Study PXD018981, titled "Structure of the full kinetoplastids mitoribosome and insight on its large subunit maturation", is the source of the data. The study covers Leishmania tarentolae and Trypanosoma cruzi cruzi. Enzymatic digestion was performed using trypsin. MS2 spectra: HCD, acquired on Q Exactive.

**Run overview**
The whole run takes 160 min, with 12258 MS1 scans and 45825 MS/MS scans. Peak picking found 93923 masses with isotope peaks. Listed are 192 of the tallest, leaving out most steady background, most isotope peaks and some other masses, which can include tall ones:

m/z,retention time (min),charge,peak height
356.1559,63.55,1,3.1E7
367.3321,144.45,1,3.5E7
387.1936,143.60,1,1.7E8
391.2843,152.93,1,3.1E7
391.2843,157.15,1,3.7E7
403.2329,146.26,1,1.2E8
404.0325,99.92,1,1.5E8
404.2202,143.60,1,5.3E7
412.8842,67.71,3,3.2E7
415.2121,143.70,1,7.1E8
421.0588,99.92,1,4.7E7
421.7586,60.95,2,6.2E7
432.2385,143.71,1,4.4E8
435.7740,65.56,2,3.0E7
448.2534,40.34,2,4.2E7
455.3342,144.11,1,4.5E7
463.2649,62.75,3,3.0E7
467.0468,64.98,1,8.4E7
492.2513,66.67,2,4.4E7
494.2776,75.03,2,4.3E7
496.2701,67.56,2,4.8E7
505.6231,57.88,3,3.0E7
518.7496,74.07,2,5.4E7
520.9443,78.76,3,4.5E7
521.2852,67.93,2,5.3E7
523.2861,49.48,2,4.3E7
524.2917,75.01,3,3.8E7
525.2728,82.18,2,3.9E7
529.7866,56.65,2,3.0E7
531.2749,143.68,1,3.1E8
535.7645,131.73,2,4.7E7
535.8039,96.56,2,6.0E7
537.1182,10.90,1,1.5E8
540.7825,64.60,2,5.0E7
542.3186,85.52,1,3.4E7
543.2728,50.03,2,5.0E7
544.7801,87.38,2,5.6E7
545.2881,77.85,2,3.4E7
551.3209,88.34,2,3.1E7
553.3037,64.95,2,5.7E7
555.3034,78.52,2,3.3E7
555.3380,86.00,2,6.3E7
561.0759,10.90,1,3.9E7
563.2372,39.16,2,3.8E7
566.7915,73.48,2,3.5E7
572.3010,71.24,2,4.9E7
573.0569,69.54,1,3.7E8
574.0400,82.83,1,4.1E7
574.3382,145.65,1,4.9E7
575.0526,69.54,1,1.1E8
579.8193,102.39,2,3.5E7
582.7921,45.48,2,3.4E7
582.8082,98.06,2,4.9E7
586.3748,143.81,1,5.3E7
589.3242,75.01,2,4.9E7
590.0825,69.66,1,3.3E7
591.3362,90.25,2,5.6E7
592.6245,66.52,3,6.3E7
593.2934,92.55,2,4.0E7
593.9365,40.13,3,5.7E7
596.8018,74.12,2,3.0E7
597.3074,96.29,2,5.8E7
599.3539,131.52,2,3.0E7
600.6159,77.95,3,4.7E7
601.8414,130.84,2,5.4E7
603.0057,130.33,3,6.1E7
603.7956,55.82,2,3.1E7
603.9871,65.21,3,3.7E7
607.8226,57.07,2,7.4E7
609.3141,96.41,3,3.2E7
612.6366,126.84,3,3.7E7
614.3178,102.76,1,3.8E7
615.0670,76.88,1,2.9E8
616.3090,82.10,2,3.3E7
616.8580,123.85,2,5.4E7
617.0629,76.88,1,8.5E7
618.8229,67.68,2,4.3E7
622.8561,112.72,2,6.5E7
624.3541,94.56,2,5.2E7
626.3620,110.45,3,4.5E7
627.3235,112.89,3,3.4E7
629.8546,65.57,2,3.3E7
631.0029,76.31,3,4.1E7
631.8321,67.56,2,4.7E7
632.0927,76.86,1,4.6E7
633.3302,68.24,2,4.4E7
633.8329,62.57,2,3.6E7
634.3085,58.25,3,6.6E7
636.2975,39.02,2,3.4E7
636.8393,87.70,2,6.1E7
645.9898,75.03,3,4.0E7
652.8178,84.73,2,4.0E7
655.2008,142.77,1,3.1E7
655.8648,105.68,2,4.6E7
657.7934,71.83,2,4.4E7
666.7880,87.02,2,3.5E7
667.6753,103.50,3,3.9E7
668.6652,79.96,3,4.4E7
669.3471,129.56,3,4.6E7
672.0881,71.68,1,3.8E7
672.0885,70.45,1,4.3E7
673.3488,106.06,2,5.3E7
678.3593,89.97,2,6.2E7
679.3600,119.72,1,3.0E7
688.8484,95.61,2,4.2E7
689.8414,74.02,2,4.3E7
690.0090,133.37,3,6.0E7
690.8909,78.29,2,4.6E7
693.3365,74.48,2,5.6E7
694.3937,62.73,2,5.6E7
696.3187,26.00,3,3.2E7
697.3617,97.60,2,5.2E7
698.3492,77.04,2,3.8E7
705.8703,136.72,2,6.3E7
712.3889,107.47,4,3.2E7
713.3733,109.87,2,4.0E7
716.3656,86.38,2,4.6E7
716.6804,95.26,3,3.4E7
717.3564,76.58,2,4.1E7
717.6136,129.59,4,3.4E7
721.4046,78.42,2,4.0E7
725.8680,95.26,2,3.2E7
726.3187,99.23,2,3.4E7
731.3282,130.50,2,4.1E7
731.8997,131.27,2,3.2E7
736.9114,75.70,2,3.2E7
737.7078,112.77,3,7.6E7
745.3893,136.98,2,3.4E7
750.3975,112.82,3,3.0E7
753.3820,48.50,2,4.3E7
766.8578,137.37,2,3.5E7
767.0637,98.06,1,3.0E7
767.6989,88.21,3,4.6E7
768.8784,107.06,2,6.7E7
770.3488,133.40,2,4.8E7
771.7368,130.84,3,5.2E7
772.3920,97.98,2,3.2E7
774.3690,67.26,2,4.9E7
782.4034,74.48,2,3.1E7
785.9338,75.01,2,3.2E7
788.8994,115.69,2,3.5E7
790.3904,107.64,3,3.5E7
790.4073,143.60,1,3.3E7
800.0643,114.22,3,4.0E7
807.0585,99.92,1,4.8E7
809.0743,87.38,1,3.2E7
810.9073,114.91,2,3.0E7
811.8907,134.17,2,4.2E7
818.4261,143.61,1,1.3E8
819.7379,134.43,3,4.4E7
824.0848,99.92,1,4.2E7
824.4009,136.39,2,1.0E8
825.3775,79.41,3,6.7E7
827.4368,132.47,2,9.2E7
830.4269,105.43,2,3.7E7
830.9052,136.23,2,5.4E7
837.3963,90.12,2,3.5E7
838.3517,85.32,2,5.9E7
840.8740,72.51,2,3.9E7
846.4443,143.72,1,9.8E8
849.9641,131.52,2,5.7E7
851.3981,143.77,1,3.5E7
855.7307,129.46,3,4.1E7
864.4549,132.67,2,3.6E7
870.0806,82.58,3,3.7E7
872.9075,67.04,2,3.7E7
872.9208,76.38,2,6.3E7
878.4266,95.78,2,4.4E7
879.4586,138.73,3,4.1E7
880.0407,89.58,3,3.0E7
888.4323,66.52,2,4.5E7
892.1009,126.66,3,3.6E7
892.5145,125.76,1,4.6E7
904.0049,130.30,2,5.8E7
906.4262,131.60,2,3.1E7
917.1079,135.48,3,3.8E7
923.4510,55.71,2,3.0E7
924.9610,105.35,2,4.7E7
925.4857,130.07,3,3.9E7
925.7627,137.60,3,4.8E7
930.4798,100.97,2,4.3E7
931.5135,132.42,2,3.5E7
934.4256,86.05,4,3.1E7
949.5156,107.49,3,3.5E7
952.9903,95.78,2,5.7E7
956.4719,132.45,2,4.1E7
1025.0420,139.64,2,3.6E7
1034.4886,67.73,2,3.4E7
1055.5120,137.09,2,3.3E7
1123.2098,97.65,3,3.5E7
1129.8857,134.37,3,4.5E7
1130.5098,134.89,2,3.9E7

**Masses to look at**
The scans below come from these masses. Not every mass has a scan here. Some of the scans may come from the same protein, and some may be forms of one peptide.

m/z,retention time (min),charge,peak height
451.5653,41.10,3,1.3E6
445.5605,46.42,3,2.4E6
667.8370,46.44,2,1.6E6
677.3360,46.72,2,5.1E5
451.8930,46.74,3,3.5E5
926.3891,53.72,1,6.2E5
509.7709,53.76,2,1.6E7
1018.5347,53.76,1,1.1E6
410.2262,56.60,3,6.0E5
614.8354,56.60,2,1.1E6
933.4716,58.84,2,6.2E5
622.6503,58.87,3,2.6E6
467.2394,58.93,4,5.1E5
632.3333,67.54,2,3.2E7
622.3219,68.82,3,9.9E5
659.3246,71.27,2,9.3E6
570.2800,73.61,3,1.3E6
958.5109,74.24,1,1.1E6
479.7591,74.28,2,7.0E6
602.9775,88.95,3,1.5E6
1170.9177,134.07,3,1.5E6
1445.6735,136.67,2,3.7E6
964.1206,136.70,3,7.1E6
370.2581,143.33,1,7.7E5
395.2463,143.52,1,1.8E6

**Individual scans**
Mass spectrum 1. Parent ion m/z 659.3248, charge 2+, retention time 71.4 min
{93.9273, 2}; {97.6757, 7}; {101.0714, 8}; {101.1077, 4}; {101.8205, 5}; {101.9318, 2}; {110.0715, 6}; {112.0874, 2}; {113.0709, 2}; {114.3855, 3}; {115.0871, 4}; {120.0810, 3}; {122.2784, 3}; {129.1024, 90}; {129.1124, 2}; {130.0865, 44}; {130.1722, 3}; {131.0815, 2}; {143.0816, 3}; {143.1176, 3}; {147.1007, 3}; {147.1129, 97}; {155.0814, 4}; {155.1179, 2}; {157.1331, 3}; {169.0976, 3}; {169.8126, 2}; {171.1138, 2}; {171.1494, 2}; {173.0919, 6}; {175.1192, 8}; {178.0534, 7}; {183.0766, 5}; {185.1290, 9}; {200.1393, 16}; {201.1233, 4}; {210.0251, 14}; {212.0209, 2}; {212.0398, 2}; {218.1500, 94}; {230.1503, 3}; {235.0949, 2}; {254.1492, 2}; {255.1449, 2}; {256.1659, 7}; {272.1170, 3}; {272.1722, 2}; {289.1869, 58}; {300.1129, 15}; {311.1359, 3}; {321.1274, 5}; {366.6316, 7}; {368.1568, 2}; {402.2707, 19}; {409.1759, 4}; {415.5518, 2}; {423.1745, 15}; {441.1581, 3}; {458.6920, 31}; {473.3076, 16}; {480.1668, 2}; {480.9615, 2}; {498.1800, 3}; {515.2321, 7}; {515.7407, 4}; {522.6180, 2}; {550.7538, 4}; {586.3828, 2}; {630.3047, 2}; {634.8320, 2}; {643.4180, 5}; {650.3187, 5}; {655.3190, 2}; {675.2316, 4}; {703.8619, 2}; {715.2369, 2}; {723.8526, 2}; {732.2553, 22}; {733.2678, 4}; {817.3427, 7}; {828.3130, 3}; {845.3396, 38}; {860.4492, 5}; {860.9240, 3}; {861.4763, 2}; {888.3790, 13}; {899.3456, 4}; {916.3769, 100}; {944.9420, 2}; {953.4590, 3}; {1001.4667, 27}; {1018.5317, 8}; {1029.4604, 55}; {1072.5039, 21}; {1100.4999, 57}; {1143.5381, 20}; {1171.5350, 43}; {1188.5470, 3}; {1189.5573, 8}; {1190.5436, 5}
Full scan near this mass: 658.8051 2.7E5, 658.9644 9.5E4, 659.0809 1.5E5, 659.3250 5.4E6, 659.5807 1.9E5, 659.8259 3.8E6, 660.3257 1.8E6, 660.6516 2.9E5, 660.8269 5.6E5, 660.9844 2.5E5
Fragment matches:
- y_1 +K, 147.1129
- y_2 +A, 218.1500
- y_3 +A, 289.1869
- y_4 +L, 402.2707
- y_5 +A, 473.3076
- y_7 +GL, 643.4180
- y_11, 1018.5317
- b_2 +C[Pyro-carbamidomethyl]R, 300.1129
- b_6, 675.2316
- b_7 +G, 732.2553
- b_7(2+), 366.6316
- b_8 +L, 845.3396
- b_8(2+), 423.1745
- b_9 +A, 916.3769
- b_9(2+), 458.6920
- b_10 +L, 1029.4604
- b_10(2+), 515.2321
- b_11 +A, 1100.4999
- b_11(2+), 550.7538
- b_12 +A, 1171.5350
- y_1-H2O, 129.1024
- y_1-NH3, 130.0865
- y_2-H2O, 200.1393
- y_2-NH3, 201.1233
- b_4-NH3, 441.1581
- b_5-NH3, 498.1800
- b_8-NH3, 828.3130
- b_9-NH3, 899.3456
- a_2, 272.1170
- a_8, 817.3427
- a_9, 888.3790
- a_10, 1001.4667
- a_11, 1072.5039
- a_12, 1143.5381
- precursor-H2O(2+), 650.3187
- AA-CO internal, 115.0871
- AA internal, 143.0816
- GL-CO internal, 143.1176
- LA-CO internal, 157.1331
- GL internal, 171.1138
- LA internal, 185.1290
- ALA internal, 256.1659
- imm K, 101.1077
- imm R-NH3, 112.0874
- imm R, 129.1124
First choice: C[Pyro-carbamidomethyl]RGTGC[Carbamidomethyl]GLALAAK (confidence 75%)
From: Enoyl-CoA hydratase/isomerase domain-containing protein (LtaPh_3633800, A0A640KUU3), if the peptide is right

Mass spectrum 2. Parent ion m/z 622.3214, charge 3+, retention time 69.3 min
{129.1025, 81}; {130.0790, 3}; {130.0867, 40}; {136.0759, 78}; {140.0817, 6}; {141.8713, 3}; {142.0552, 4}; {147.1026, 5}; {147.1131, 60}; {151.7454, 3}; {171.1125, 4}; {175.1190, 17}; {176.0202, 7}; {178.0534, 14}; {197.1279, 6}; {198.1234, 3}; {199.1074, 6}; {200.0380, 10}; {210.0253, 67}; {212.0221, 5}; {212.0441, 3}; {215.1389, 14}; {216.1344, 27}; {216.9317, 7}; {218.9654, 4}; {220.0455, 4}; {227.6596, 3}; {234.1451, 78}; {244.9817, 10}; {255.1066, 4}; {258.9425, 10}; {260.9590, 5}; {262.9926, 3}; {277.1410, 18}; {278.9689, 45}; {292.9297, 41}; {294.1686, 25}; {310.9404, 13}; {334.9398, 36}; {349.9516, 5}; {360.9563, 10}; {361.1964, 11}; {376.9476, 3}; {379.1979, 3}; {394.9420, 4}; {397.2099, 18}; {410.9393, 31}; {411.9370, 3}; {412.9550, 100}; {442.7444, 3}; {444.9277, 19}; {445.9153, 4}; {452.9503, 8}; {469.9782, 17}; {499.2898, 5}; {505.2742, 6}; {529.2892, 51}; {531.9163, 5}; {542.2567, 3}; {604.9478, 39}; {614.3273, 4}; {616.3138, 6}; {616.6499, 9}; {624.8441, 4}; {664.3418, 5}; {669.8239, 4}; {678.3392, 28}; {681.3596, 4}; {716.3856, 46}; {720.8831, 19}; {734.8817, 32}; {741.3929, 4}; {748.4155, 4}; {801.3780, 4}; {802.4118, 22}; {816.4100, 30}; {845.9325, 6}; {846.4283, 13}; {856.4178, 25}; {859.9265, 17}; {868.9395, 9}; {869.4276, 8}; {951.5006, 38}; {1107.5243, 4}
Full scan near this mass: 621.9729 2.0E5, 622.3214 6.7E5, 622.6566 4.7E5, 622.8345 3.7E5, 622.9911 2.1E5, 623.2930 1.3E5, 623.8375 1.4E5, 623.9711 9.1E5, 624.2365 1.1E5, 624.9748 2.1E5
Fragment matches:
- y_1 +K, 147.1131
- y_2 +S, 234.1451
- y_3 +Y, 397.2099
- y_3(2+), 199.1074
- y_6 +NGL, 681.3596
- y_9(2+) +RAT, 505.2742
- b_6, 741.3929
- b_7 +D, 856.4178
- b_12(2+), 678.3392
- b_13(2+) +L, 734.8817
- b_14(2+) +Y, 816.4100
- b_15(2+) +S, 859.9265
- y_1-H2O, 129.1025
- y_1-NH3, 130.0867
- y_2-H2O, 216.1344
- y_3-H2O, 379.1979
- b_12-NH3(2+), 669.8239
- a_2, 215.1389
- precursor-H2O(3+), 616.3138
- precursor-NH3(3+), 616.6499
- imm Y, 136.0759
First choice: ELNREVDRATNGLYSK (confidence 90%)
From: Enoyl-CoA hydratase/isomerase domain-containing protein (LtaPh_3633800, A0A640KUU3)

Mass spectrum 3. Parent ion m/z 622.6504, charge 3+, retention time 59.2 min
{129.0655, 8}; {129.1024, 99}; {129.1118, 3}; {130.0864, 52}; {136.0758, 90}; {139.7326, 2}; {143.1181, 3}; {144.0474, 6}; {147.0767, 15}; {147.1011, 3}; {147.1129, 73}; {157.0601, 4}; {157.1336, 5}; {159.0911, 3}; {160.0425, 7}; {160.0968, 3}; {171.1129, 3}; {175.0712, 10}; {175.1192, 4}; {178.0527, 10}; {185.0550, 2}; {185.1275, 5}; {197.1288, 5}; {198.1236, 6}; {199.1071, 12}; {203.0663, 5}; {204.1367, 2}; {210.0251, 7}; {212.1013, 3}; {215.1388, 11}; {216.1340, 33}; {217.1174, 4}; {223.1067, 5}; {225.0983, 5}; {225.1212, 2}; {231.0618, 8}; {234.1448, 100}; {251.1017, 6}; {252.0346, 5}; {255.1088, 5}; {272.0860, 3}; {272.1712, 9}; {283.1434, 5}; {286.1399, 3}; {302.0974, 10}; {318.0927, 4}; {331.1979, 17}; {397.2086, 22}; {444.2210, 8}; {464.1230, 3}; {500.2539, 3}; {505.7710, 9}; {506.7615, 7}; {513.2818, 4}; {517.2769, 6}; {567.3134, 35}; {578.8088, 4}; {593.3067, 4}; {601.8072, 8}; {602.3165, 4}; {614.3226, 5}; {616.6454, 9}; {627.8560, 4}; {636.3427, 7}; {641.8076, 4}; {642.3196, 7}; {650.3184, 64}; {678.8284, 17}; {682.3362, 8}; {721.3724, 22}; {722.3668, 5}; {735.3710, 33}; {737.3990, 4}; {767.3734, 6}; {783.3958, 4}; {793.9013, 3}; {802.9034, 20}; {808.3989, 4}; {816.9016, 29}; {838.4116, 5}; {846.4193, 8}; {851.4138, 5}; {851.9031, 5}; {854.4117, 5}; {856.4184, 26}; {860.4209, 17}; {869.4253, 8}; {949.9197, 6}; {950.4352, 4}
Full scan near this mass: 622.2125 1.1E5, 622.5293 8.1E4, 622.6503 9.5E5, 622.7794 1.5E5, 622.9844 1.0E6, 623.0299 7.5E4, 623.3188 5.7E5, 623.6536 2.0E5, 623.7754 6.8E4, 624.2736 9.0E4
Relative to scan 2, this peptide measures about 0.99 Da heavier. Recurring here: that scan's b_7, y_1, y_2, y_3 and y_3(2+). Shifted by that mass, divided by the ion's charge: scan 2's b_12(2+) to 678.8284, b_13(2+) to 735.3710, b_14(2+) to 816.9016, b_15(2+) to 860.4209, y_6 to 682.3362.
Fragment matches:
- y_1 +K, 147.1129
- y_2 +S, 234.1448
- y_3 +Y, 397.2086
- y_3(2+), 199.1071
- y_5 +GL, 567.3134
- y_6 +N[Deamidated], 682.3362
- y_7 +T, 783.3958
- y_9(2+) +RA, 505.7710
- b_4, 513.2818
- b_5 +E, 642.3196
- b_7 +VD, 856.4184
- b_8(2+) +R, 506.7615
- b_11(2+) +ATN[Deamidated], 650.3184
- b_12(2+) +G, 678.8284
- b_13(2+) +L, 735.3710
- b_14(2+) +Y, 816.9016
- b_15(2+) +S, 860.4209
- y_1-H2O, 129.1024
- y_1-NH3, 130.0864
- y_2-H2O, 216.1340
- y_2-NH3, 217.1174
- b_2-H2O, 225.1212
- b_7-H2O, 838.4116
- b_11-NH3(2+), 641.8076
- b_15-H2O(2+), 851.4138
- b_15-NH3(2+), 851.9031
- a_2, 215.1388
- a_5, 614.3226
- precursor-H2O(3+), 616.6454
- GL-CO internal, 143.1181
- GL internal, 171.1129
- YS-CO internal, 223.1067
- YS internal, 251.1017
- N[Deamidated]GL internal, 286.1399
- DRAT internal, 444.2210
- imm R, 129.1118
- imm Y, 136.0758
First choice: ELNREVDRATN[Deamidated]GLYSK (confidence 99%)
From: Enoyl-CoA hydratase/isomerase domain-containing protein (LtaPh_3633800, A0A640KUU3)

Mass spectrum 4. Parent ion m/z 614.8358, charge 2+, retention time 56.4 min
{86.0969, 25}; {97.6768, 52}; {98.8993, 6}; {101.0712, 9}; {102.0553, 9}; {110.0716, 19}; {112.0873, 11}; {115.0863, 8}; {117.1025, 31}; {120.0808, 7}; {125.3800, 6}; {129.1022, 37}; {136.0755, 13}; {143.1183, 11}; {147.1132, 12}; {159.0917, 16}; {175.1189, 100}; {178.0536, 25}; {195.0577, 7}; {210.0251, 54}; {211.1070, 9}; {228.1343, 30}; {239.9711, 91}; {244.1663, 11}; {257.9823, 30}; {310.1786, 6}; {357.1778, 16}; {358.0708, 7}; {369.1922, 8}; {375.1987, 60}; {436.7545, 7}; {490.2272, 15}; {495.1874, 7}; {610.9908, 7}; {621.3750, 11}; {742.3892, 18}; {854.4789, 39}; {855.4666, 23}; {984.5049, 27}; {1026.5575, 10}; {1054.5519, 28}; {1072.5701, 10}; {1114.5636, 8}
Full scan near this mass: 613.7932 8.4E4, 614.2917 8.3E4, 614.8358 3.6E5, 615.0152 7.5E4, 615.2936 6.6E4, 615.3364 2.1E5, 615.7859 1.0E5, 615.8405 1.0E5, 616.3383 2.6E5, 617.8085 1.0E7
Fragment matches:
- y_1 +R, 175.1189
- y_3 +AE, 375.1987
- y_4 +D, 490.2272
- y_7(2+) +LLR, 436.7545
- b_2 +VQ, 228.1343
- b_3 +E, 357.1778
- b_7, 854.4789
- b_9 +AE, 1054.5519
- y_6-NH3, 742.3892
- y_7-NH3, 855.4666
- y_8-NH3, 984.5049
- b_2-NH3, 211.1070
- a_9, 1026.5575
- imm L/I, 86.0969
- imm Q, 101.0712
- imm E, 102.0553
- imm R-NH3, 112.0873
First choice: VQELLRDAER (confidence 99%)
From: Enoyl-CoA hydratase/isomerase domain-containing protein (LtaPh_3633800, A0A640KUU3)

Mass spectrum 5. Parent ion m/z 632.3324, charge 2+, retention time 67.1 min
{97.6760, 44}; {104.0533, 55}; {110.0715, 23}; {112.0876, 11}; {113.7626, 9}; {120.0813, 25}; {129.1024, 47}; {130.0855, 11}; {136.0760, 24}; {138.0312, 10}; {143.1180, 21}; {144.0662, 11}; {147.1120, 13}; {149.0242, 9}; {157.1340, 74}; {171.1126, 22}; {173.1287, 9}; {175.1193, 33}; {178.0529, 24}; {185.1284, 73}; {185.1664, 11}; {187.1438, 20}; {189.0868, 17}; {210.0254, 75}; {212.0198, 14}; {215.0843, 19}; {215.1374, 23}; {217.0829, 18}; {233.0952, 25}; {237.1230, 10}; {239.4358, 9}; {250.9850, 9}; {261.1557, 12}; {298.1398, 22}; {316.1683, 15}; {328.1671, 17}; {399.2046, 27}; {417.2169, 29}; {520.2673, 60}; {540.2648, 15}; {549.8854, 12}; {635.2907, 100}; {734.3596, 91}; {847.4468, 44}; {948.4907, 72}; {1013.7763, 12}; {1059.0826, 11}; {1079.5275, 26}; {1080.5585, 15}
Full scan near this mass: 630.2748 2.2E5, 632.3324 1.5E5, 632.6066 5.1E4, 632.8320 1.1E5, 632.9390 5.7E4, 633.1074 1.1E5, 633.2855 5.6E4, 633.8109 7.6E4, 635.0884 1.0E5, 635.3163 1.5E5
Fragment matches:
- y_1 +R, 175.1193
- y_4 +GKC[Carbamidomethyl], 520.2673
- y_5 +N[Deamidated], 635.2907
- y_6 +V, 734.3596
- y_7 +L, 847.4468
- y_8 +T, 948.4907
- y_9 +M, 1079.5275
- y_9(2+), 540.2648
- b_2 +AL, 185.1284
- b_3 +M, 316.1683
- b_4 +T, 417.2169
- b_4-H2O, 399.2046
- a_2, 157.1340
- TL-CO internal, 187.1438
- MT-H2O internal, 215.0843
- TL internal, 215.1374
- MT internal, 233.0952
- imm M, 104.0533
- imm R-NH3, 112.0876
First choice: ALMTLVN[Deamidated]GKC[Carbamidomethyl]R (confidence 99%)
From: Enoyl-CoA hydratase/isomerase domain-containing protein (LtaPh_3633800, A0A640KUU3)

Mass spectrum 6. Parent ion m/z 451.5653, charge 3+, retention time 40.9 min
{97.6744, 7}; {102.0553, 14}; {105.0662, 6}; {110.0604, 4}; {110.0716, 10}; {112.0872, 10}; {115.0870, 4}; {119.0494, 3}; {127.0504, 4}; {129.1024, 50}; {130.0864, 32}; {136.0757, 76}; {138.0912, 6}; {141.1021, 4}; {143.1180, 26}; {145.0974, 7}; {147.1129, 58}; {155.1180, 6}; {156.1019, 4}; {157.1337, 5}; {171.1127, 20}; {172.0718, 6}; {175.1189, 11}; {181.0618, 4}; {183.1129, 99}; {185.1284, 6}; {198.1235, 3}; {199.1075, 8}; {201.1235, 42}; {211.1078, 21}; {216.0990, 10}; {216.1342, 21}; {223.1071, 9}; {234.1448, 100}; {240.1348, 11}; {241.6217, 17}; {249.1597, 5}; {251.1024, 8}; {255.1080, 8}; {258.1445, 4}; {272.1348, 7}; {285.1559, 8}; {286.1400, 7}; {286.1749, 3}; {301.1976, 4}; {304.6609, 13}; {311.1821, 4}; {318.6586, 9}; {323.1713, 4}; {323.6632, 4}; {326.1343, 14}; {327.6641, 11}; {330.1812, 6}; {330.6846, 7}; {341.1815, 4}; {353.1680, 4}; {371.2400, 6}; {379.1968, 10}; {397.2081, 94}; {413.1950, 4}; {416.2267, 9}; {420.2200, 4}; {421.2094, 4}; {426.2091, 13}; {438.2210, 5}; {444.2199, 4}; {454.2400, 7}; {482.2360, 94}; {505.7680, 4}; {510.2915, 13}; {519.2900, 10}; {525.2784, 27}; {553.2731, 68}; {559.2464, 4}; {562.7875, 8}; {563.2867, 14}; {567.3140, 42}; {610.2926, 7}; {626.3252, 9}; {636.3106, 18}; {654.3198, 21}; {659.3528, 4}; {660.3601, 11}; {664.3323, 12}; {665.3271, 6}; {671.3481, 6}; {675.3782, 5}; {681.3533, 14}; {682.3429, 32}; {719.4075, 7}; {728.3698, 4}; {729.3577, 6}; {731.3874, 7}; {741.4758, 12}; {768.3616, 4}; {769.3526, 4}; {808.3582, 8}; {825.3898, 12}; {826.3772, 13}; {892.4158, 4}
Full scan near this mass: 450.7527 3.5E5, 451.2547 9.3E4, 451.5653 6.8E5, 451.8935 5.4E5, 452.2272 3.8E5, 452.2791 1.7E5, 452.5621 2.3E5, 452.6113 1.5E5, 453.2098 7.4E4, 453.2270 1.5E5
Compared with scan 2, this peptide measures about 512.27 Da lighter. Recurring here: scan 2's y_1, y_2, y_3, y_3(2+) and y_6.
Fragment matches:
- y_1 +K, 147.1129
- y_2 +S, 234.1448
- y_3 +Y, 397.2081
- y_3(2+), 199.1075
- y_4 +L, 510.2915
- y_5 +G, 567.3140
- y_6 +N, 681.3533
- y_6(2+), 341.1815
- y_10(2+), 562.7875
- y_1-H2O, 129.1024
- y_1-NH3, 130.0864
- y_2-H2O, 216.1342
- y_3-H2O, 379.1968
- y_6-NH3, 664.3323
- b_2-H2O, 211.1078
- b_3-H2O, 326.1343
- b_4-H2O, 482.2360
- b_4-H2O(2+), 241.6217
- b_5-H2O, 553.2731
- b_6-H2O, 654.3198
- b_6-H2O(2+), 327.6641
- b_7-H2O, 768.3616
- b_7-NH3, 769.3526
- b_8-H2O, 825.3898
- b_8-H2O(2+), 413.1950
- a_1, 102.0553
- a_2, 201.1235
- GL-CO internal, 143.1180
- GL internal, 171.1127
- NG internal, 172.0718
- TN internal, 216.0990
- YS-CO internal, 223.1071
- YS internal, 251.1024
- DR internal, 272.1348
- NGL internal, 285.1559
- GLYS internal, 421.2094
- DRAT internal, 444.2199
- imm R-NH3, 112.0872
- imm Y, 136.0757
First choice: EVDRATNGLYSK (confidence 99%)
From: Enoyl-CoA hydratase/isomerase domain-containing protein (LtaPh_3633800, A0A640KUU3)

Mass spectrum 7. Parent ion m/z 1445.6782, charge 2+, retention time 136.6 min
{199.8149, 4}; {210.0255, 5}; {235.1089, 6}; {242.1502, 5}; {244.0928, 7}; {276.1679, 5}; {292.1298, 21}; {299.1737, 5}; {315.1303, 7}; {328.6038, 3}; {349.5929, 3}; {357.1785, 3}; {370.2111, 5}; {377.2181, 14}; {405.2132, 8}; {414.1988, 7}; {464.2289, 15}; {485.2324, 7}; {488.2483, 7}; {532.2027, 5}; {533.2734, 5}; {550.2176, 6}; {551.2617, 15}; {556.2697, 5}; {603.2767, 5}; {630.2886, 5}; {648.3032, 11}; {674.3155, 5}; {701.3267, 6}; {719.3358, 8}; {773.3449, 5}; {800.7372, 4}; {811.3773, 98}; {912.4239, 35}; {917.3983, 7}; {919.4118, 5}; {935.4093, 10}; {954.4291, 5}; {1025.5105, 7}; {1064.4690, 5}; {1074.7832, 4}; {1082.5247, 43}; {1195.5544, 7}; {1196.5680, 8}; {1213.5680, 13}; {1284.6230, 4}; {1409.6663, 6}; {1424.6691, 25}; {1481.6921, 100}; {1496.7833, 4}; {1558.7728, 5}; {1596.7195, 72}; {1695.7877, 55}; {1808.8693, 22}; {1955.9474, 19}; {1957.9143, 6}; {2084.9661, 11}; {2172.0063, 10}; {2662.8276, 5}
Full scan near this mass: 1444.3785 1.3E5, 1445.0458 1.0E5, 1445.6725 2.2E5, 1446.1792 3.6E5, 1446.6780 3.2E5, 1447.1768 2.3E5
Fragment matches:
- y_2 +TR, 276.1679
- y_4 +GM, 464.2289
- y_5 +S, 551.2617
- y_7 +PY, 811.3773
- y_8 +T, 912.4239
- y_9 +L, 1025.5105
- y_10 +G, 1082.5247
- y_11 +M, 1213.5680
- y_13 +PN, 1424.6691
- y_14 +G, 1481.6921
- y_15 +D, 1596.7195
- y_16 +V, 1695.7877
- y_17 +I, 1808.8693
- y_18 +F, 1955.9474
- y_19 +E, 2084.9661
- y_20 +S, 2172.0063
- b_2 +YA, 235.1089
- b_3 +G, 292.1298
- b_4 +L, 405.2132
- b_5 +Q, 533.2734
- b_6 +D, 648.3032
- b_7 +A, 719.3358
- b_9 +SE, 935.4093
- b_11 +FI, 1195.5544
- b_13 +VD, 1409.6663
- b_6-H2O, 630.2886
- b_7-H2O, 701.3267
- b_9-H2O, 917.3983
- b_10-H2O, 1064.4690
- a_4, 377.2181
- LQ internal, 242.1502
- QD internal, 244.0928
- GLQ internal, 299.1737
- QDA internal, 315.1303
- LQD internal, 357.1785
- AGLQ internal, 370.2111
- GLQD internal, 414.1988
- b_11 isotope, 1196.5680
First choice: YAGLQDASEFIVDGPNMGLTPYSGMTR (confidence 99%)
From: Enoyl-CoA hydratase/isomerase domain-containing protein (LtaPh_3633800, A0A640KUU3)

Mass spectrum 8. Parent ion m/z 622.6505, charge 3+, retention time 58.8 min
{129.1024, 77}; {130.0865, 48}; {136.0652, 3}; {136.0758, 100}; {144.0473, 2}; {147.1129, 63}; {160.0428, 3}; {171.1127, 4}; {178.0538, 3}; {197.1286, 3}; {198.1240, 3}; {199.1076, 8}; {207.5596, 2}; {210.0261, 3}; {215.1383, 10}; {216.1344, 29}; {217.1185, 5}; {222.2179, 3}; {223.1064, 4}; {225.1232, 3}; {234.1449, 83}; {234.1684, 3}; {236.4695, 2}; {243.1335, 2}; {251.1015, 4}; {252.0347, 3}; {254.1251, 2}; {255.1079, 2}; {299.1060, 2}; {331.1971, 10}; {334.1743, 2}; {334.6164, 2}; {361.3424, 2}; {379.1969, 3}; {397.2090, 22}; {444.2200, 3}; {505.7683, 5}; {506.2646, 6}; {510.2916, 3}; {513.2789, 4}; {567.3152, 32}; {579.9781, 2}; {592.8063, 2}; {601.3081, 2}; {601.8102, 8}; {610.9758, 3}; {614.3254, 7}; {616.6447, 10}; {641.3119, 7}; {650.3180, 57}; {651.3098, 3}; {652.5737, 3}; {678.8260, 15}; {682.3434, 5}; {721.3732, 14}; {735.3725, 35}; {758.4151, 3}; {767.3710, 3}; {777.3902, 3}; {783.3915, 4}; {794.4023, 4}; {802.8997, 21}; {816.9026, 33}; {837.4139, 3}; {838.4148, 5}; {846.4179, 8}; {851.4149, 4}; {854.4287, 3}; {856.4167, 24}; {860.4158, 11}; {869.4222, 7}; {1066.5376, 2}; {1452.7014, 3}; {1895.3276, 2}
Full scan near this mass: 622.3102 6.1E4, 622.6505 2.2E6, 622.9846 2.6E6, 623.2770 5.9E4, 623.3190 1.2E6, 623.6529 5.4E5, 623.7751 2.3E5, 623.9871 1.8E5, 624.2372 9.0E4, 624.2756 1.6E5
Same precursor as scan 3 and at about the same time. Shared peaks include scan 3's y_1, y_2, y_3, y_3(2+), y_5, y_6, y_7 and y_9(2+).
Fragment matches:
- y_1 +K, 147.1129
- y_2 +S, 234.1449
- y_3 +Y, 397.2090
- y_3(2+), 199.1076
- y_4 +L, 510.2916
- y_5 +G, 567.3152
- y_6 +N[Deamidated], 682.3434
- y_7 +T, 783.3915
- y_8 +A, 854.4287
- y_9(2+) +R, 505.7683
- b_2 +EL, 243.1335
- b_4 +NR, 513.2789
- b_7 +EVD, 856.4167
- b_10(2+) +RAT, 592.8063
- b_11(2+) +N[Deamidated], 650.3180
- b_12(2+) +G, 678.8260
- b_13(2+) +L, 735.3725
- b_14(2+) +Y, 816.9026
- b_15(2+) +S, 860.4158
- y_1-H2O, 129.1024
- y_1-NH3, 130.0865
- y_2-H2O, 216.1344
- y_2-NH3, 217.1185
- y_3-H2O, 379.1969
- b_2-H2O, 225.1232
- b_7-H2O, 838.4148
- b_9-NH3, 1066.5376
- b_11-H2O(2+), 641.3119
- b_13-NH3, 1452.7014
- b_15-H2O(2+), 851.4149
- a_2, 215.1383
- precursor-H2O(3+), 616.6447
- GL internal, 171.1127
- YS-CO internal, 223.1064
- YS internal, 251.1015
- GLY internal, 334.1743
- DRAT internal, 444.2200
- imm Y, 136.0758
First choice: ELNREVDRATN[Deamidated]GLYSK (confidence 99%)
From: Enoyl-CoA hydratase/isomerase domain-containing protein (LtaPh_3633800, A0A640KUU3)

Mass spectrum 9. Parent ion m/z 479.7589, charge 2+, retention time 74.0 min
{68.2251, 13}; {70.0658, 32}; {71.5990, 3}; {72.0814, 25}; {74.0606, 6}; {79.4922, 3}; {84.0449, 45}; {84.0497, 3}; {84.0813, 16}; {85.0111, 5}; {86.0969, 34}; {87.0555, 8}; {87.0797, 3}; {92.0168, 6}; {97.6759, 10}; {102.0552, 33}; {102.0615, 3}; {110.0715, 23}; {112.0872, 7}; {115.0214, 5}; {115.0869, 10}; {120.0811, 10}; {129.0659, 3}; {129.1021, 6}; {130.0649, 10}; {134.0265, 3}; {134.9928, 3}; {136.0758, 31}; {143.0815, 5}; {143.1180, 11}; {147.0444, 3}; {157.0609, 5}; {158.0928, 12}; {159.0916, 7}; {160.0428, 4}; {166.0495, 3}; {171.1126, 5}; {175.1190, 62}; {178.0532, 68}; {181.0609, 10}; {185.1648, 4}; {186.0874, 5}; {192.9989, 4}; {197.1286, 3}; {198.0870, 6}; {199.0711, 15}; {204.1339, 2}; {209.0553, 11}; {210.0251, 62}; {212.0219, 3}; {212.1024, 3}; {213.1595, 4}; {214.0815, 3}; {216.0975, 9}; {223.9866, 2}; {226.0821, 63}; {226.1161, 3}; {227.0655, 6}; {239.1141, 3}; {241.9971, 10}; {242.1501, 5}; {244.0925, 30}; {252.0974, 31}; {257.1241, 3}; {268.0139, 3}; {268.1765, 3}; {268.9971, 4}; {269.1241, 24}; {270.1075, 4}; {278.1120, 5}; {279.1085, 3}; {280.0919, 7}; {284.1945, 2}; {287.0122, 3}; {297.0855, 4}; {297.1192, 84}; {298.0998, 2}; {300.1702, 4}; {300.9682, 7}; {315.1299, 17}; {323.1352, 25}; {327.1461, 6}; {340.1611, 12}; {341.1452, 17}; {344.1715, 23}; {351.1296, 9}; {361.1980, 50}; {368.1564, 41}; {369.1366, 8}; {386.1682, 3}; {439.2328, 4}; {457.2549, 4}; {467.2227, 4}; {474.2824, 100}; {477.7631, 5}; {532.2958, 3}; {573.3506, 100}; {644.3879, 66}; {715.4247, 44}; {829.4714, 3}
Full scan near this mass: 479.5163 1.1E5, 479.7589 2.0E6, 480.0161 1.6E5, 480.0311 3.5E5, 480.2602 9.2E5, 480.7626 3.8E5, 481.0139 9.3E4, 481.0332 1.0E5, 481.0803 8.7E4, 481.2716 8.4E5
Fragment matches:
- y_1 +R, 175.1190
- y_2 +W, 361.1980
- y_3 +I, 474.2824
- y_4 +V, 573.3506
- y_5 +A, 644.3879
- y_6 +A, 715.4247
- y_7 +N, 829.4714
- b_2 +EN, 244.0925
- b_3 +A, 315.1299
- b_4 +A, 386.1682
- y_1-NH3, 158.0928
- y_2-NH3, 344.1715
- y_3-NH3, 457.2549
- b_2-H2O, 226.0821
- b_2-NH3, 227.0655
- b_3-H2O, 297.1192
- b_3-NH3, 298.0998
- b_4-H2O, 368.1564
- b_4-NH3, 369.1366
- b_5-H2O, 467.2227
- a_1, 102.0552
- a_2, 216.0975
- AA-CO internal, 115.0869
- AA internal, 143.0815
- AV-CO internal, 143.1180
- AV internal, 171.1126
- VI-CO internal, 185.1648
- NA internal, 186.0874
- VI internal, 213.1595
- AAV internal, 242.1501
- NAA internal, 257.1241
- AVI internal, 284.1945
- IW internal, 300.1702
- imm V, 72.0814
- imm E-H2O, 84.0449
- imm L/I, 86.0969
- imm N, 87.0555
- imm R-NH3, 112.0872
- imm W, 159.0916
First choice: ENAAVIWR (confidence 99%)
From: Enoyl-CoA hydratase/isomerase domain-containing protein (LtaPh_3633800, A0A640KUU3)

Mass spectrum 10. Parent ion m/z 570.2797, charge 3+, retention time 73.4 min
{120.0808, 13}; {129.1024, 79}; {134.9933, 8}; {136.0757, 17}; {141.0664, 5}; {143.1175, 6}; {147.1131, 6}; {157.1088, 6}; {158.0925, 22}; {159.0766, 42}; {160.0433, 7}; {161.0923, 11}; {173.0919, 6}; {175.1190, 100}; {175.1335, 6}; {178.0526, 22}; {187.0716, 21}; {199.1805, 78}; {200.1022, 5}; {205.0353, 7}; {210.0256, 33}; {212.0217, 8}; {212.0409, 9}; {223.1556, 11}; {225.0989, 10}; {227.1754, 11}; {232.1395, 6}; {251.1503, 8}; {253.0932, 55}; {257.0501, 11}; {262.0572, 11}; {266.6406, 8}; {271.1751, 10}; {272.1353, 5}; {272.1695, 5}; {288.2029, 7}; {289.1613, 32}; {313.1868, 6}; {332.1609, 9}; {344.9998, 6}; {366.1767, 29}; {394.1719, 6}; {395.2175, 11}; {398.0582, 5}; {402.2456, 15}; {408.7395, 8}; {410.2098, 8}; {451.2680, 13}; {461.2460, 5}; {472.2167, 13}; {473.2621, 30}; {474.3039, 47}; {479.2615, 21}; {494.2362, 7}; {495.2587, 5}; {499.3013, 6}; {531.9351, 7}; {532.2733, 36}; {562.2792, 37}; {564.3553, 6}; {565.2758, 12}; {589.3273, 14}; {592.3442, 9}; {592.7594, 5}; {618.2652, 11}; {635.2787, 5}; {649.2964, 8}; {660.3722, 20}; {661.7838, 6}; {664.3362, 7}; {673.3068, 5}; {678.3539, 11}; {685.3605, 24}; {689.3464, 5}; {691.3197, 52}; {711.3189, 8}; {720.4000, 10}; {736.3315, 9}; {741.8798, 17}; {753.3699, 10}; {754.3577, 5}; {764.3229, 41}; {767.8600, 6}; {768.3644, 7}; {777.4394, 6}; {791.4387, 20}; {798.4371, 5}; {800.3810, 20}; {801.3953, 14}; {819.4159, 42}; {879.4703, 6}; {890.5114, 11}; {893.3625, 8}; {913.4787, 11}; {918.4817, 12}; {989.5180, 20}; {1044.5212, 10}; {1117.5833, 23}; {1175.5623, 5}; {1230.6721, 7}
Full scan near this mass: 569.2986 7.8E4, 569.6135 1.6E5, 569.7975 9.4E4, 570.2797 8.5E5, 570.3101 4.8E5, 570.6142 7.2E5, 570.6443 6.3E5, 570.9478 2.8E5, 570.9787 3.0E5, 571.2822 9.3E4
Fragment matches:
- y_1 +R, 175.1190
- y_2 +L, 288.2029
- y_4 +SV, 474.3039
- y_5 +D, 589.3273
- y_6 +A, 660.3722
- y_7(2+) +R, 408.7395
- y_8(2+) +E, 473.2621
- y_13(3+), 531.9351
- b_2 +DA, 187.0716
- b_4 +ER, 472.2167
- b_5 +Y, 635.2787
- b_6 +E, 764.3229
- b_7 +E, 893.3625
- b_10(2+) +RAD, 618.2652
- b_11(2+) +S, 661.7838
- b_12(2+) +V, 711.3189
- b_13(2+) +L, 767.8600
- y_1-H2O, 157.1088
- y_1-NH3, 158.0925
- y_2-NH3, 271.1751
- y_12-NH3(2+), 753.3699
- a_2, 159.0766
- a_6, 736.3315
- imm Y, 136.0757
- b_13(2+) isotope, 768.3644
First choice: DAERYEERADSVLR (confidence 99%)
From: Enoyl-CoA hydratase/isomerase domain-containing protein (LtaPh_3633800, A0A640KUU3)
Probable co-eluting peptide: IIDHIQAVKEC[Carbamidomethyl]IGGR, charge 3, m/z 570.31; its peaks: b_2 227.1754, y_2 232.1395, y_3 289.1613, y_4 402.2456, b_4 479.2615, y_5 562.2792, b_5 592.3442, y_6 691.3197, b_6 720.4000, b_7 791.4387, y_7 819.4159, b_8 890.5114, y_8 918.4817, y_9 989.5180, y_10 1117.5833

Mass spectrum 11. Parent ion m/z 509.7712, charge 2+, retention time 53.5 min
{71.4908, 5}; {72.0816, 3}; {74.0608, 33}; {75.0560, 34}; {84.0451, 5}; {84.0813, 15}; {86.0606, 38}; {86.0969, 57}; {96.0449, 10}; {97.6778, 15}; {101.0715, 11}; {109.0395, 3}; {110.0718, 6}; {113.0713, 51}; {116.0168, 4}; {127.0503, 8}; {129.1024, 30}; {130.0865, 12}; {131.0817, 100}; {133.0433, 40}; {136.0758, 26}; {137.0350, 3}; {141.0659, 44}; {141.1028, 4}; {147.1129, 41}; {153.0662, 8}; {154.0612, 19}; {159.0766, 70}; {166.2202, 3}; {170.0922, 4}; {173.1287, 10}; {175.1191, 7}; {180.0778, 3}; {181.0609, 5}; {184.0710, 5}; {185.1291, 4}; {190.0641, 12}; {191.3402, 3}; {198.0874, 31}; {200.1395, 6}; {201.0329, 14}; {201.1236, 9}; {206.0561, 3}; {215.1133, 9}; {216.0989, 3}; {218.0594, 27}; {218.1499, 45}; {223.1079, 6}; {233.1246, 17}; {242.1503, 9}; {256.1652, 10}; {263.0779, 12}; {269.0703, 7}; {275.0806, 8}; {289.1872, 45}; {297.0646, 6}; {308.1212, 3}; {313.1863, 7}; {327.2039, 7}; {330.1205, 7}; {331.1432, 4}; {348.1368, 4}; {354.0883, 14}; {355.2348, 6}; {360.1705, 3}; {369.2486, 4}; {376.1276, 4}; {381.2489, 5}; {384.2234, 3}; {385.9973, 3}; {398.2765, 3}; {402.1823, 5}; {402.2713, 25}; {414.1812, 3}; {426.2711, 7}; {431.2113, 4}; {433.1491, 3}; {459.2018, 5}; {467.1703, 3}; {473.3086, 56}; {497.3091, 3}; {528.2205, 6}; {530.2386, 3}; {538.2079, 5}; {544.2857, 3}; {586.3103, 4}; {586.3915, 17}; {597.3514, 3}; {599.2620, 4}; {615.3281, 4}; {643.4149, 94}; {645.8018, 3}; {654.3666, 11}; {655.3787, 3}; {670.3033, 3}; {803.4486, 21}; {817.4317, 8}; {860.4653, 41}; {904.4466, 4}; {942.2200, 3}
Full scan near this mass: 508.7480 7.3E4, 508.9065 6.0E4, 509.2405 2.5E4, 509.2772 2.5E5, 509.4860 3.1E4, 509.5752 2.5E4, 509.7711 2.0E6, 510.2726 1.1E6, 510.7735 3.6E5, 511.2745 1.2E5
Fragment matches:
- y_1 +K, 147.1129
- y_2 +A, 218.1499
- y_3 +A, 289.1872
- y_4 +L, 402.2713
- y_5 +A, 473.3086
- y_6 +L, 586.3915
- y_7 +G, 643.4149
- y_8 +C[Carbamidomethyl], 803.4486
- y_9 +G, 860.4653
- b_2 +GT, 159.0766
- b_3 +G, 216.0989
- b_4 +C[Carbamidomethyl], 376.1276
- b_5 +G, 433.1491
- y_1-H2O, 129.1024
- y_1-NH3, 130.0865
- y_2-H2O, 200.1395
- y_2-NH3, 201.1236
- b_2-H2O, 141.0659
- b_3-H2O, 198.0874
- b_6-H2O, 528.2205
- b_7-H2O, 599.2620
- a_2, 131.0817
- a_4, 348.1368
- LA internal, 185.1291
- GC[Carbamidomethyl]-CO internal, 190.0641
- GC[Carbamidomethyl] internal, 218.0594
- GLA internal, 242.1503
- ALA internal, 256.1652
- GC[Carbamidomethyl]G internal, 275.0806
- ALAA internal, 327.2039
- C[Carbamidomethyl]GL internal, 331.1432
- GLAL internal, 355.2348
- LALA internal, 369.2486
- C[Carbamidomethyl]GLA internal, 402.1823
- imm T, 74.0608
- imm K-NH3, 84.0813
- imm L/I, 86.0969
- imm C(cam), 133.0433
First choice: GTGC[Carbamidomethyl]GLALAAK (confidence 99%)
From: Enoyl-CoA hydratase/isomerase domain-containing protein (LtaPh_3633800, A0A640KUU3)

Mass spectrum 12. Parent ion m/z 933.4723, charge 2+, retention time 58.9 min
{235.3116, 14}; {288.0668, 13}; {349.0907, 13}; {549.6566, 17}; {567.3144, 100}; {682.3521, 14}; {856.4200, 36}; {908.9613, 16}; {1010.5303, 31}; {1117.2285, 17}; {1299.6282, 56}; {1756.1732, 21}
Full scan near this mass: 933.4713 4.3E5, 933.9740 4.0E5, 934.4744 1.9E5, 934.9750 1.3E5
Same neutral mass as scan 8, in a different charge state and at about the same time. Shared peaks include scan 8's b_7, y_5 and y_6.
Fragment matches:
- y_5, 567.3144
- y_6 +N[Deamidated], 682.3521
- y_9 +RAT, 1010.5303
- b_7, 856.4200
- b_11, 1299.6282
First choice: ELNREVDRATN[Deamidated]GLYSK (confidence 60%)
From: Enoyl-CoA hydratase/isomerase domain-containing protein (LtaPh_3633800, A0A640KUU3), if the peptide is right

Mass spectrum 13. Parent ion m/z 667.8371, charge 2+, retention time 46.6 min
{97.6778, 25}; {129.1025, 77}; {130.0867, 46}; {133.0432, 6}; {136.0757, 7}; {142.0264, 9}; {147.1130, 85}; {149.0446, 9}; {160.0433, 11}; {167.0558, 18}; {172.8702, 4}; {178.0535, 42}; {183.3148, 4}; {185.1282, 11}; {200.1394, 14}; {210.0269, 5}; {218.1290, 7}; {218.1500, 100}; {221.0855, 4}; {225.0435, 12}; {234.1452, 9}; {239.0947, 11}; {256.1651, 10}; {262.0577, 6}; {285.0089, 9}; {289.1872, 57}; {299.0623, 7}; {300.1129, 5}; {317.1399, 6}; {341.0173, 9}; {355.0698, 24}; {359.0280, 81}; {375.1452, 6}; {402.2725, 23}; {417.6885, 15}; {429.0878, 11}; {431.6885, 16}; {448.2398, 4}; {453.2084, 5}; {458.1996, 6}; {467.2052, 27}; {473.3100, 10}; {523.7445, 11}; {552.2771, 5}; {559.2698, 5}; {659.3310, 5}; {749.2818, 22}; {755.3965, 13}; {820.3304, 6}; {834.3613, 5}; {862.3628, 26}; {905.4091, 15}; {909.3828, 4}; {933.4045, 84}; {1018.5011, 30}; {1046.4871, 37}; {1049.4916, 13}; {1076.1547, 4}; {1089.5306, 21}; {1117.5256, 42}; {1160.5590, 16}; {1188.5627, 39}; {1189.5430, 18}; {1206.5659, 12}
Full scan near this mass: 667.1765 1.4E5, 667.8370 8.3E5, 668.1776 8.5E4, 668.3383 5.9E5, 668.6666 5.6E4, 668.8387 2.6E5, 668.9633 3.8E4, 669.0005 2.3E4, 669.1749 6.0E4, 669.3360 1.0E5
Against scan 11, the neutral mass is about 316.13 Da heavier. Shared peaks include that scan's y_1, y_2, y_3, y_4 and y_5. Moved by the same mass: that scan's b_5 to 749.2818 (b_7 here).
Fragment matches:
- y_1 +K, 147.1130
- y_2 +A, 218.1500
- y_3 +A, 289.1872
- y_4 +L, 402.2725
- y_5 +A, 473.3100
- b_2 +C[Carbamidomethyl]R, 317.1399
- b_7, 749.2818
- b_7(2+), 375.1452
- b_8 +L, 862.3628
- b_8(2+), 431.6885
- b_9 +A, 933.4045
- b_9(2+), 467.2052
- b_10 +L, 1046.4871
- b_10(2+), 523.7445
- b_11 +A, 1117.5256
- b_11(2+), 559.2698
- b_12 +A, 1188.5627
- y_1-H2O, 129.1025
- y_1-NH3, 130.0867
- y_2-H2O, 200.1394
- b_2-NH3, 300.1129
- b_9-H2O(2+), 458.1996
- a_1, 133.0432
- a_9, 905.4091
- a_11, 1089.5306
- precursor-NH3(2+), 659.3310
- LA internal, 185.1282
- ALA internal, 256.1651
First choice: C[Carbamidomethyl]RGTGC[Carbamidomethyl]GLALAAK (confidence 99%)
From: Enoyl-CoA hydratase/isomerase domain-containing protein (LtaPh_3633800, A0A640KUU3)

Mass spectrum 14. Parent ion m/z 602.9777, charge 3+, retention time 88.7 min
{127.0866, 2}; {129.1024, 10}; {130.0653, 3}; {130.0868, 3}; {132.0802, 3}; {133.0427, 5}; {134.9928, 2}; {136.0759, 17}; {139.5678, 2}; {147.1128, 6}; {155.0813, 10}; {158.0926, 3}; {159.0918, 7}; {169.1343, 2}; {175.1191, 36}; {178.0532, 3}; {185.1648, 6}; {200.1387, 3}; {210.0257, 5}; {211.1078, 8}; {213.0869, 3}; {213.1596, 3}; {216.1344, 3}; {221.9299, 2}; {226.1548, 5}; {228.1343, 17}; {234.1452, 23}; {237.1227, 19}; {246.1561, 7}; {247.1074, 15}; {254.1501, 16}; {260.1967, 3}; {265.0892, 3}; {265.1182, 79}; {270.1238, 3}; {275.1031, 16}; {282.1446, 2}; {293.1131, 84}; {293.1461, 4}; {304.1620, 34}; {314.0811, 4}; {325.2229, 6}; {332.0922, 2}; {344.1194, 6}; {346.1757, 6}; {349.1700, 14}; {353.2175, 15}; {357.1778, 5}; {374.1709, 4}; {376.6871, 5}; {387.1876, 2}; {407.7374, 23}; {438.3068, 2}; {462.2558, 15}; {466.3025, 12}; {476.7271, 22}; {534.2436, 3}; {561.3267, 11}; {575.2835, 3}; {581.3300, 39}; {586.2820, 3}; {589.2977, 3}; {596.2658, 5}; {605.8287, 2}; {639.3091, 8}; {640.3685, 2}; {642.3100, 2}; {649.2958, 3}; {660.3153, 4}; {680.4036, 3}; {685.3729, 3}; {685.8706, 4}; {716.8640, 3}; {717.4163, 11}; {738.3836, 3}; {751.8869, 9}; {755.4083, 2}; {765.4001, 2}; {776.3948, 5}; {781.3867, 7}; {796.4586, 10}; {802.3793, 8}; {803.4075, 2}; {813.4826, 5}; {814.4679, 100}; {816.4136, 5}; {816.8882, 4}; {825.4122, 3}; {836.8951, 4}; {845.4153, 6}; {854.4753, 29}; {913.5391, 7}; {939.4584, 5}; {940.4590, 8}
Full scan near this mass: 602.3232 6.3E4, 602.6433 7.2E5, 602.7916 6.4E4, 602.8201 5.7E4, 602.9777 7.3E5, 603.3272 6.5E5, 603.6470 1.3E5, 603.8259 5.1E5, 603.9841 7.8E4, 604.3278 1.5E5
Fragment matches:
- y_1 +R, 175.1191
- y_2 +E, 304.1620
- y_4 +YE, 596.2658
- y_5(2+) +R, 376.6871
- y_7(2+) +AE, 476.7271
- y_8(2+) +D, 534.2436
- b_2 +VQ, 228.1343
- b_3 +E, 357.1778
- b_7, 854.4753
- b_10(2+) +AER, 605.8287
- b_12(2+) +YE, 751.8869
- b_13(2+) +E, 816.4136
- y_1-NH3, 158.0926
- y_10-NH3(2+), 660.3153
- y_11-NH3(2+), 716.8640
- y_12-NH3(2+), 781.3867
- y_13-NH3(2+), 845.4153
- b_2-NH3, 211.1078
- a_2, 200.1387
- imm Y, 136.0759
First choice: VQELLRDAERYEER as its M+1 isotope (confidence 99%)
From: Enoyl-CoA hydratase/isomerase domain-containing protein (LtaPh_3633800, A0A640KUU3)

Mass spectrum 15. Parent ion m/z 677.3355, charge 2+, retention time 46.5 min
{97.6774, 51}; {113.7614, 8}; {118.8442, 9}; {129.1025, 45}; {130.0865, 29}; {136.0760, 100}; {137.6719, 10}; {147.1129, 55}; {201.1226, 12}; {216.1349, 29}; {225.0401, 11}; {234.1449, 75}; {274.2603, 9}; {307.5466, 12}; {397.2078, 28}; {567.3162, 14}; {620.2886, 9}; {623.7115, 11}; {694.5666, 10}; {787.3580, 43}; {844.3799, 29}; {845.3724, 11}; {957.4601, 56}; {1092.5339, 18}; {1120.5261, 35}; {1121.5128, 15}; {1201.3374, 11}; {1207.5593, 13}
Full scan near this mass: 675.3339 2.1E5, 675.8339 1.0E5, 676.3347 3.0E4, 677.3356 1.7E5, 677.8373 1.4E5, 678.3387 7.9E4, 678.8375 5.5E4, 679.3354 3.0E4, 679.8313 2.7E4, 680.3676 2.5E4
Against scan 6, the neutral mass is about 0.98 Da heavier. The peaks in common include scan 6's y_1, y_2, y_3 and y_5.
Fragment matches:
- y_1 +K, 147.1129
- y_2 +S, 234.1449
- y_3 +Y, 397.2078
- y_5 +GL, 567.3162
- b_7, 787.3580
- b_8 +G, 844.3799
- b_9 +L, 957.4601
- b_10 +Y, 1120.5261
- b_11 +S, 1207.5593
- y_1-H2O, 129.1025
- y_1-NH3, 130.0865
- y_2-H2O, 216.1349
- a_2, 201.1226
- a_10, 1092.5339
- imm Y, 136.0760
First choice: EVDRATN[Deamidated]GLYSK (confidence 90%)
From: Enoyl-CoA hydratase/isomerase domain-containing protein (LtaPh_3633800, A0A640KUU3)

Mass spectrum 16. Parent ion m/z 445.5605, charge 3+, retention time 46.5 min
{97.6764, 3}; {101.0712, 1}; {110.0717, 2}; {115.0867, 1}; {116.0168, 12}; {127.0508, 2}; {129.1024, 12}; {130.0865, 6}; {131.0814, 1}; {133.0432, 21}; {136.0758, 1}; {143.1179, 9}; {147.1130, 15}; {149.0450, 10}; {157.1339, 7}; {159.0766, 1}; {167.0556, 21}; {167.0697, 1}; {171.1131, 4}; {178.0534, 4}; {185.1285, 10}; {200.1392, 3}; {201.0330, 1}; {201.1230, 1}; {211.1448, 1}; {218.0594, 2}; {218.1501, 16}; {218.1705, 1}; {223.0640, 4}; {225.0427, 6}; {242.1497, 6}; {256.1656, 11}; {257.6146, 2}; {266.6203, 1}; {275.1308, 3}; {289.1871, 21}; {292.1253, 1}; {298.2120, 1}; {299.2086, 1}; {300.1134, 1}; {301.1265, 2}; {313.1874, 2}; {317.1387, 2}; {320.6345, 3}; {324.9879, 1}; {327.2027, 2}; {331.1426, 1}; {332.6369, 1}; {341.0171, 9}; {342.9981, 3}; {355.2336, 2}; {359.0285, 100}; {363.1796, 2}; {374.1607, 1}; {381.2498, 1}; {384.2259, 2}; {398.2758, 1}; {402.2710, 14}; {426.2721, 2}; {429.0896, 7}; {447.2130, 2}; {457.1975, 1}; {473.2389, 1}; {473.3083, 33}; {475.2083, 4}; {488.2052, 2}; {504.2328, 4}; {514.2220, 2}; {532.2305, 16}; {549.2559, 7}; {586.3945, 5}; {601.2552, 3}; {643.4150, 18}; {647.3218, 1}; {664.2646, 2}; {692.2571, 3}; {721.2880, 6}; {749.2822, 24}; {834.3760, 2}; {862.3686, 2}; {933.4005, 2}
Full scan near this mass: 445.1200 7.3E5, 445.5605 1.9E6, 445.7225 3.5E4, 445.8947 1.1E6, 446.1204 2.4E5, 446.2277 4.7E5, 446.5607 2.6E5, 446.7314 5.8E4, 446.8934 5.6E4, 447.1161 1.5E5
The same neutral mass as scan 13, at another charge and at about the same time. The peaks in common include scan 13's b_7, b_8, b_9, y_1, y_2, y_3, y_4 and y_5.
Fragment matches:
- y_1 +K, 147.1130
- y_2 +A, 218.1501
- y_3 +A, 289.1871
- y_4 +L, 402.2710
- y_5 +A, 473.3083
- y_6 +L, 586.3945
- y_7 +G, 643.4150
- b_2 +C[Carbamidomethyl]R, 317.1387
- b_3 +G, 374.1607
- b_4 +T, 475.2083
- b_5 +G, 532.2305
- b_5(2+), 266.6203
- b_6 +C[Carbamidomethyl], 692.2571
- b_7 +G, 749.2822
- b_8 +L, 862.3686
- b_9 +A, 933.4005
- y_1-H2O, 129.1024
- y_1-NH3, 130.0865
- y_2-H2O, 200.1392
- y_2-NH3, 201.1230
- b_2-NH3, 300.1134
- b_4-H2O, 457.1975
- b_5-H2O, 514.2220
- b_5-H2O(2+), 257.6146
- a_1, 133.0432
- a_4, 447.2130
- a_5, 504.2328
- a_6, 664.2646
- a_7, 721.2880
- a_8, 834.3760
- GT-CO internal, 131.0814
- GL-CO internal, 143.1179
- LA-CO internal, 157.1339
- GT internal, 159.0766
- GL internal, 171.1131
- LA internal, 185.1285
- GC[Carbamidomethyl] internal, 218.0594
- GLA internal, 242.1497
- ALA internal, 256.1656
- LAL internal, 298.2120
- ALAA internal, 327.2027
- C[Carbamidomethyl]GL internal, 331.1426
- GLAL internal, 355.2336
First choice: C[Carbamidomethyl]RGTGC[Carbamidomethyl]GLALAAK (confidence 99%)
From: Enoyl-CoA hydratase/isomerase domain-containing protein (LtaPh_3633800, A0A640KUU3)

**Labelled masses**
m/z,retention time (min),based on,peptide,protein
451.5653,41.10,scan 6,EVDRATNGLYSK,Enoyl-CoA hydratase/isomerase domain-containing protein (A0A640KUU3)
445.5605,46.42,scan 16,C[Carbamidomethyl]RGTGC[Carbamidomethyl]GLALAAK,Enoyl-CoA hydratase/isomerase domain-containing protein (A0A640KUU3)
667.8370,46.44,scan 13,C[Carbamidomethyl]RGTGC[Carbamidomethyl]GLALAAK,Enoyl-CoA hydratase/isomerase domain-containing protein (A0A640KUU3)
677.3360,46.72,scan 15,EVDRATN[Deamidated]GLYSK,Enoyl-CoA hydratase/isomerase domain-containing protein (A0A640KUU3)
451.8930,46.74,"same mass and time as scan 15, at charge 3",EVDRATN[Deamidated]GLYSK,Enoyl-CoA hydratase/isomerase domain-containing protein (A0A640KUU3)
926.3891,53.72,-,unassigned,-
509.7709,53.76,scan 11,GTGC[Carbamidomethyl]GLALAAK,Enoyl-CoA hydratase/isomerase domain-containing protein (A0A640KUU3)
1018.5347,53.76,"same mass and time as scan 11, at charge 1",GTGC[Carbamidomethyl]GLALAAK,Enoyl-CoA hydratase/isomerase domain-containing protein (A0A640KUU3)
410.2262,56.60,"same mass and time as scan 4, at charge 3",VQELLRDAER,Enoyl-CoA hydratase/isomerase domain-containing protein (A0A640KUU3)
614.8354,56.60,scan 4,VQELLRDAER,Enoyl-CoA hydratase/isomerase domain-containing protein (A0A640KUU3)
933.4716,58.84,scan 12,ELNREVDRATN[Deamidated]GLYSK (uncertain),"Enoyl-CoA hydratase/isomerase domain-containing protein (A0A640KUU3), if the peptide is right"
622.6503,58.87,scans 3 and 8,ELNREVDRATN[Deamidated]GLYSK,Enoyl-CoA hydratase/isomerase domain-containing protein (A0A640KUU3)
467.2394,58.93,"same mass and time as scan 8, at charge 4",ELNREVDRATN[Deamidated]GLYSK,Enoyl-CoA hydratase/isomerase domain-containing protein (A0A640KUU3)
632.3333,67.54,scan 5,ALMTLVN[Deamidated]GKC[Carbamidomethyl]R,Enoyl-CoA hydratase/isomerase domain-containing protein (A0A640KUU3)
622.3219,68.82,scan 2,ELNREVDRATNGLYSK,Enoyl-CoA hydratase/isomerase domain-containing protein (A0A640KUU3)
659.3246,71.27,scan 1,C[Pyro-carbamidomethyl]RGTGC[Carbamidomethyl]GLALAAK (uncertain),"Enoyl-CoA hydratase/isomerase domain-containing protein (A0A640KUU3), if the peptide is right"
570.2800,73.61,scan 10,DAERYEERADSVLR,Enoyl-CoA hydratase/isomerase domain-containing protein (A0A640KUU3)
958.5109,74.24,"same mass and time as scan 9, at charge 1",ENAAVIWR,Enoyl-CoA hydratase/isomerase domain-containing protein (A0A640KUU3)
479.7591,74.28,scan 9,ENAAVIWR,Enoyl-CoA hydratase/isomerase domain-containing protein (A0A640KUU3)
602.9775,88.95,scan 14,VQELLRDAERYEER as its M+1 isotope,Enoyl-CoA hydratase/isomerase domain-containing protein (A0A640KUU3)
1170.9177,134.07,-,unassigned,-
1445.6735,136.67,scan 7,YAGLQDASEFIVDGPNMGLTPYSGMTR,Enoyl-CoA hydratase/isomerase domain-containing protein (A0A640KUU3)
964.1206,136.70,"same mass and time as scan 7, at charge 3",YAGLQDASEFIVDGPNMGLTPYSGMTR,Enoyl-CoA hydratase/isomerase domain-containing protein (A0A640KUU3)
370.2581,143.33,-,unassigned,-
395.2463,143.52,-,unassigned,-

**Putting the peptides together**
- Scans 2, 3, 4, 5, 6, 7, 8, 9, 10, 11, 13, 14, 15 and 16: 10 peptides of Enoyl-CoA hydratase/isomerase domain-containing protein (LtaPh_3633800, A0A640KUU3). These scans cover residues 271-286, 342-369 and 376-424 of its 1170 residues. Scans 1 and 12 may belong here too.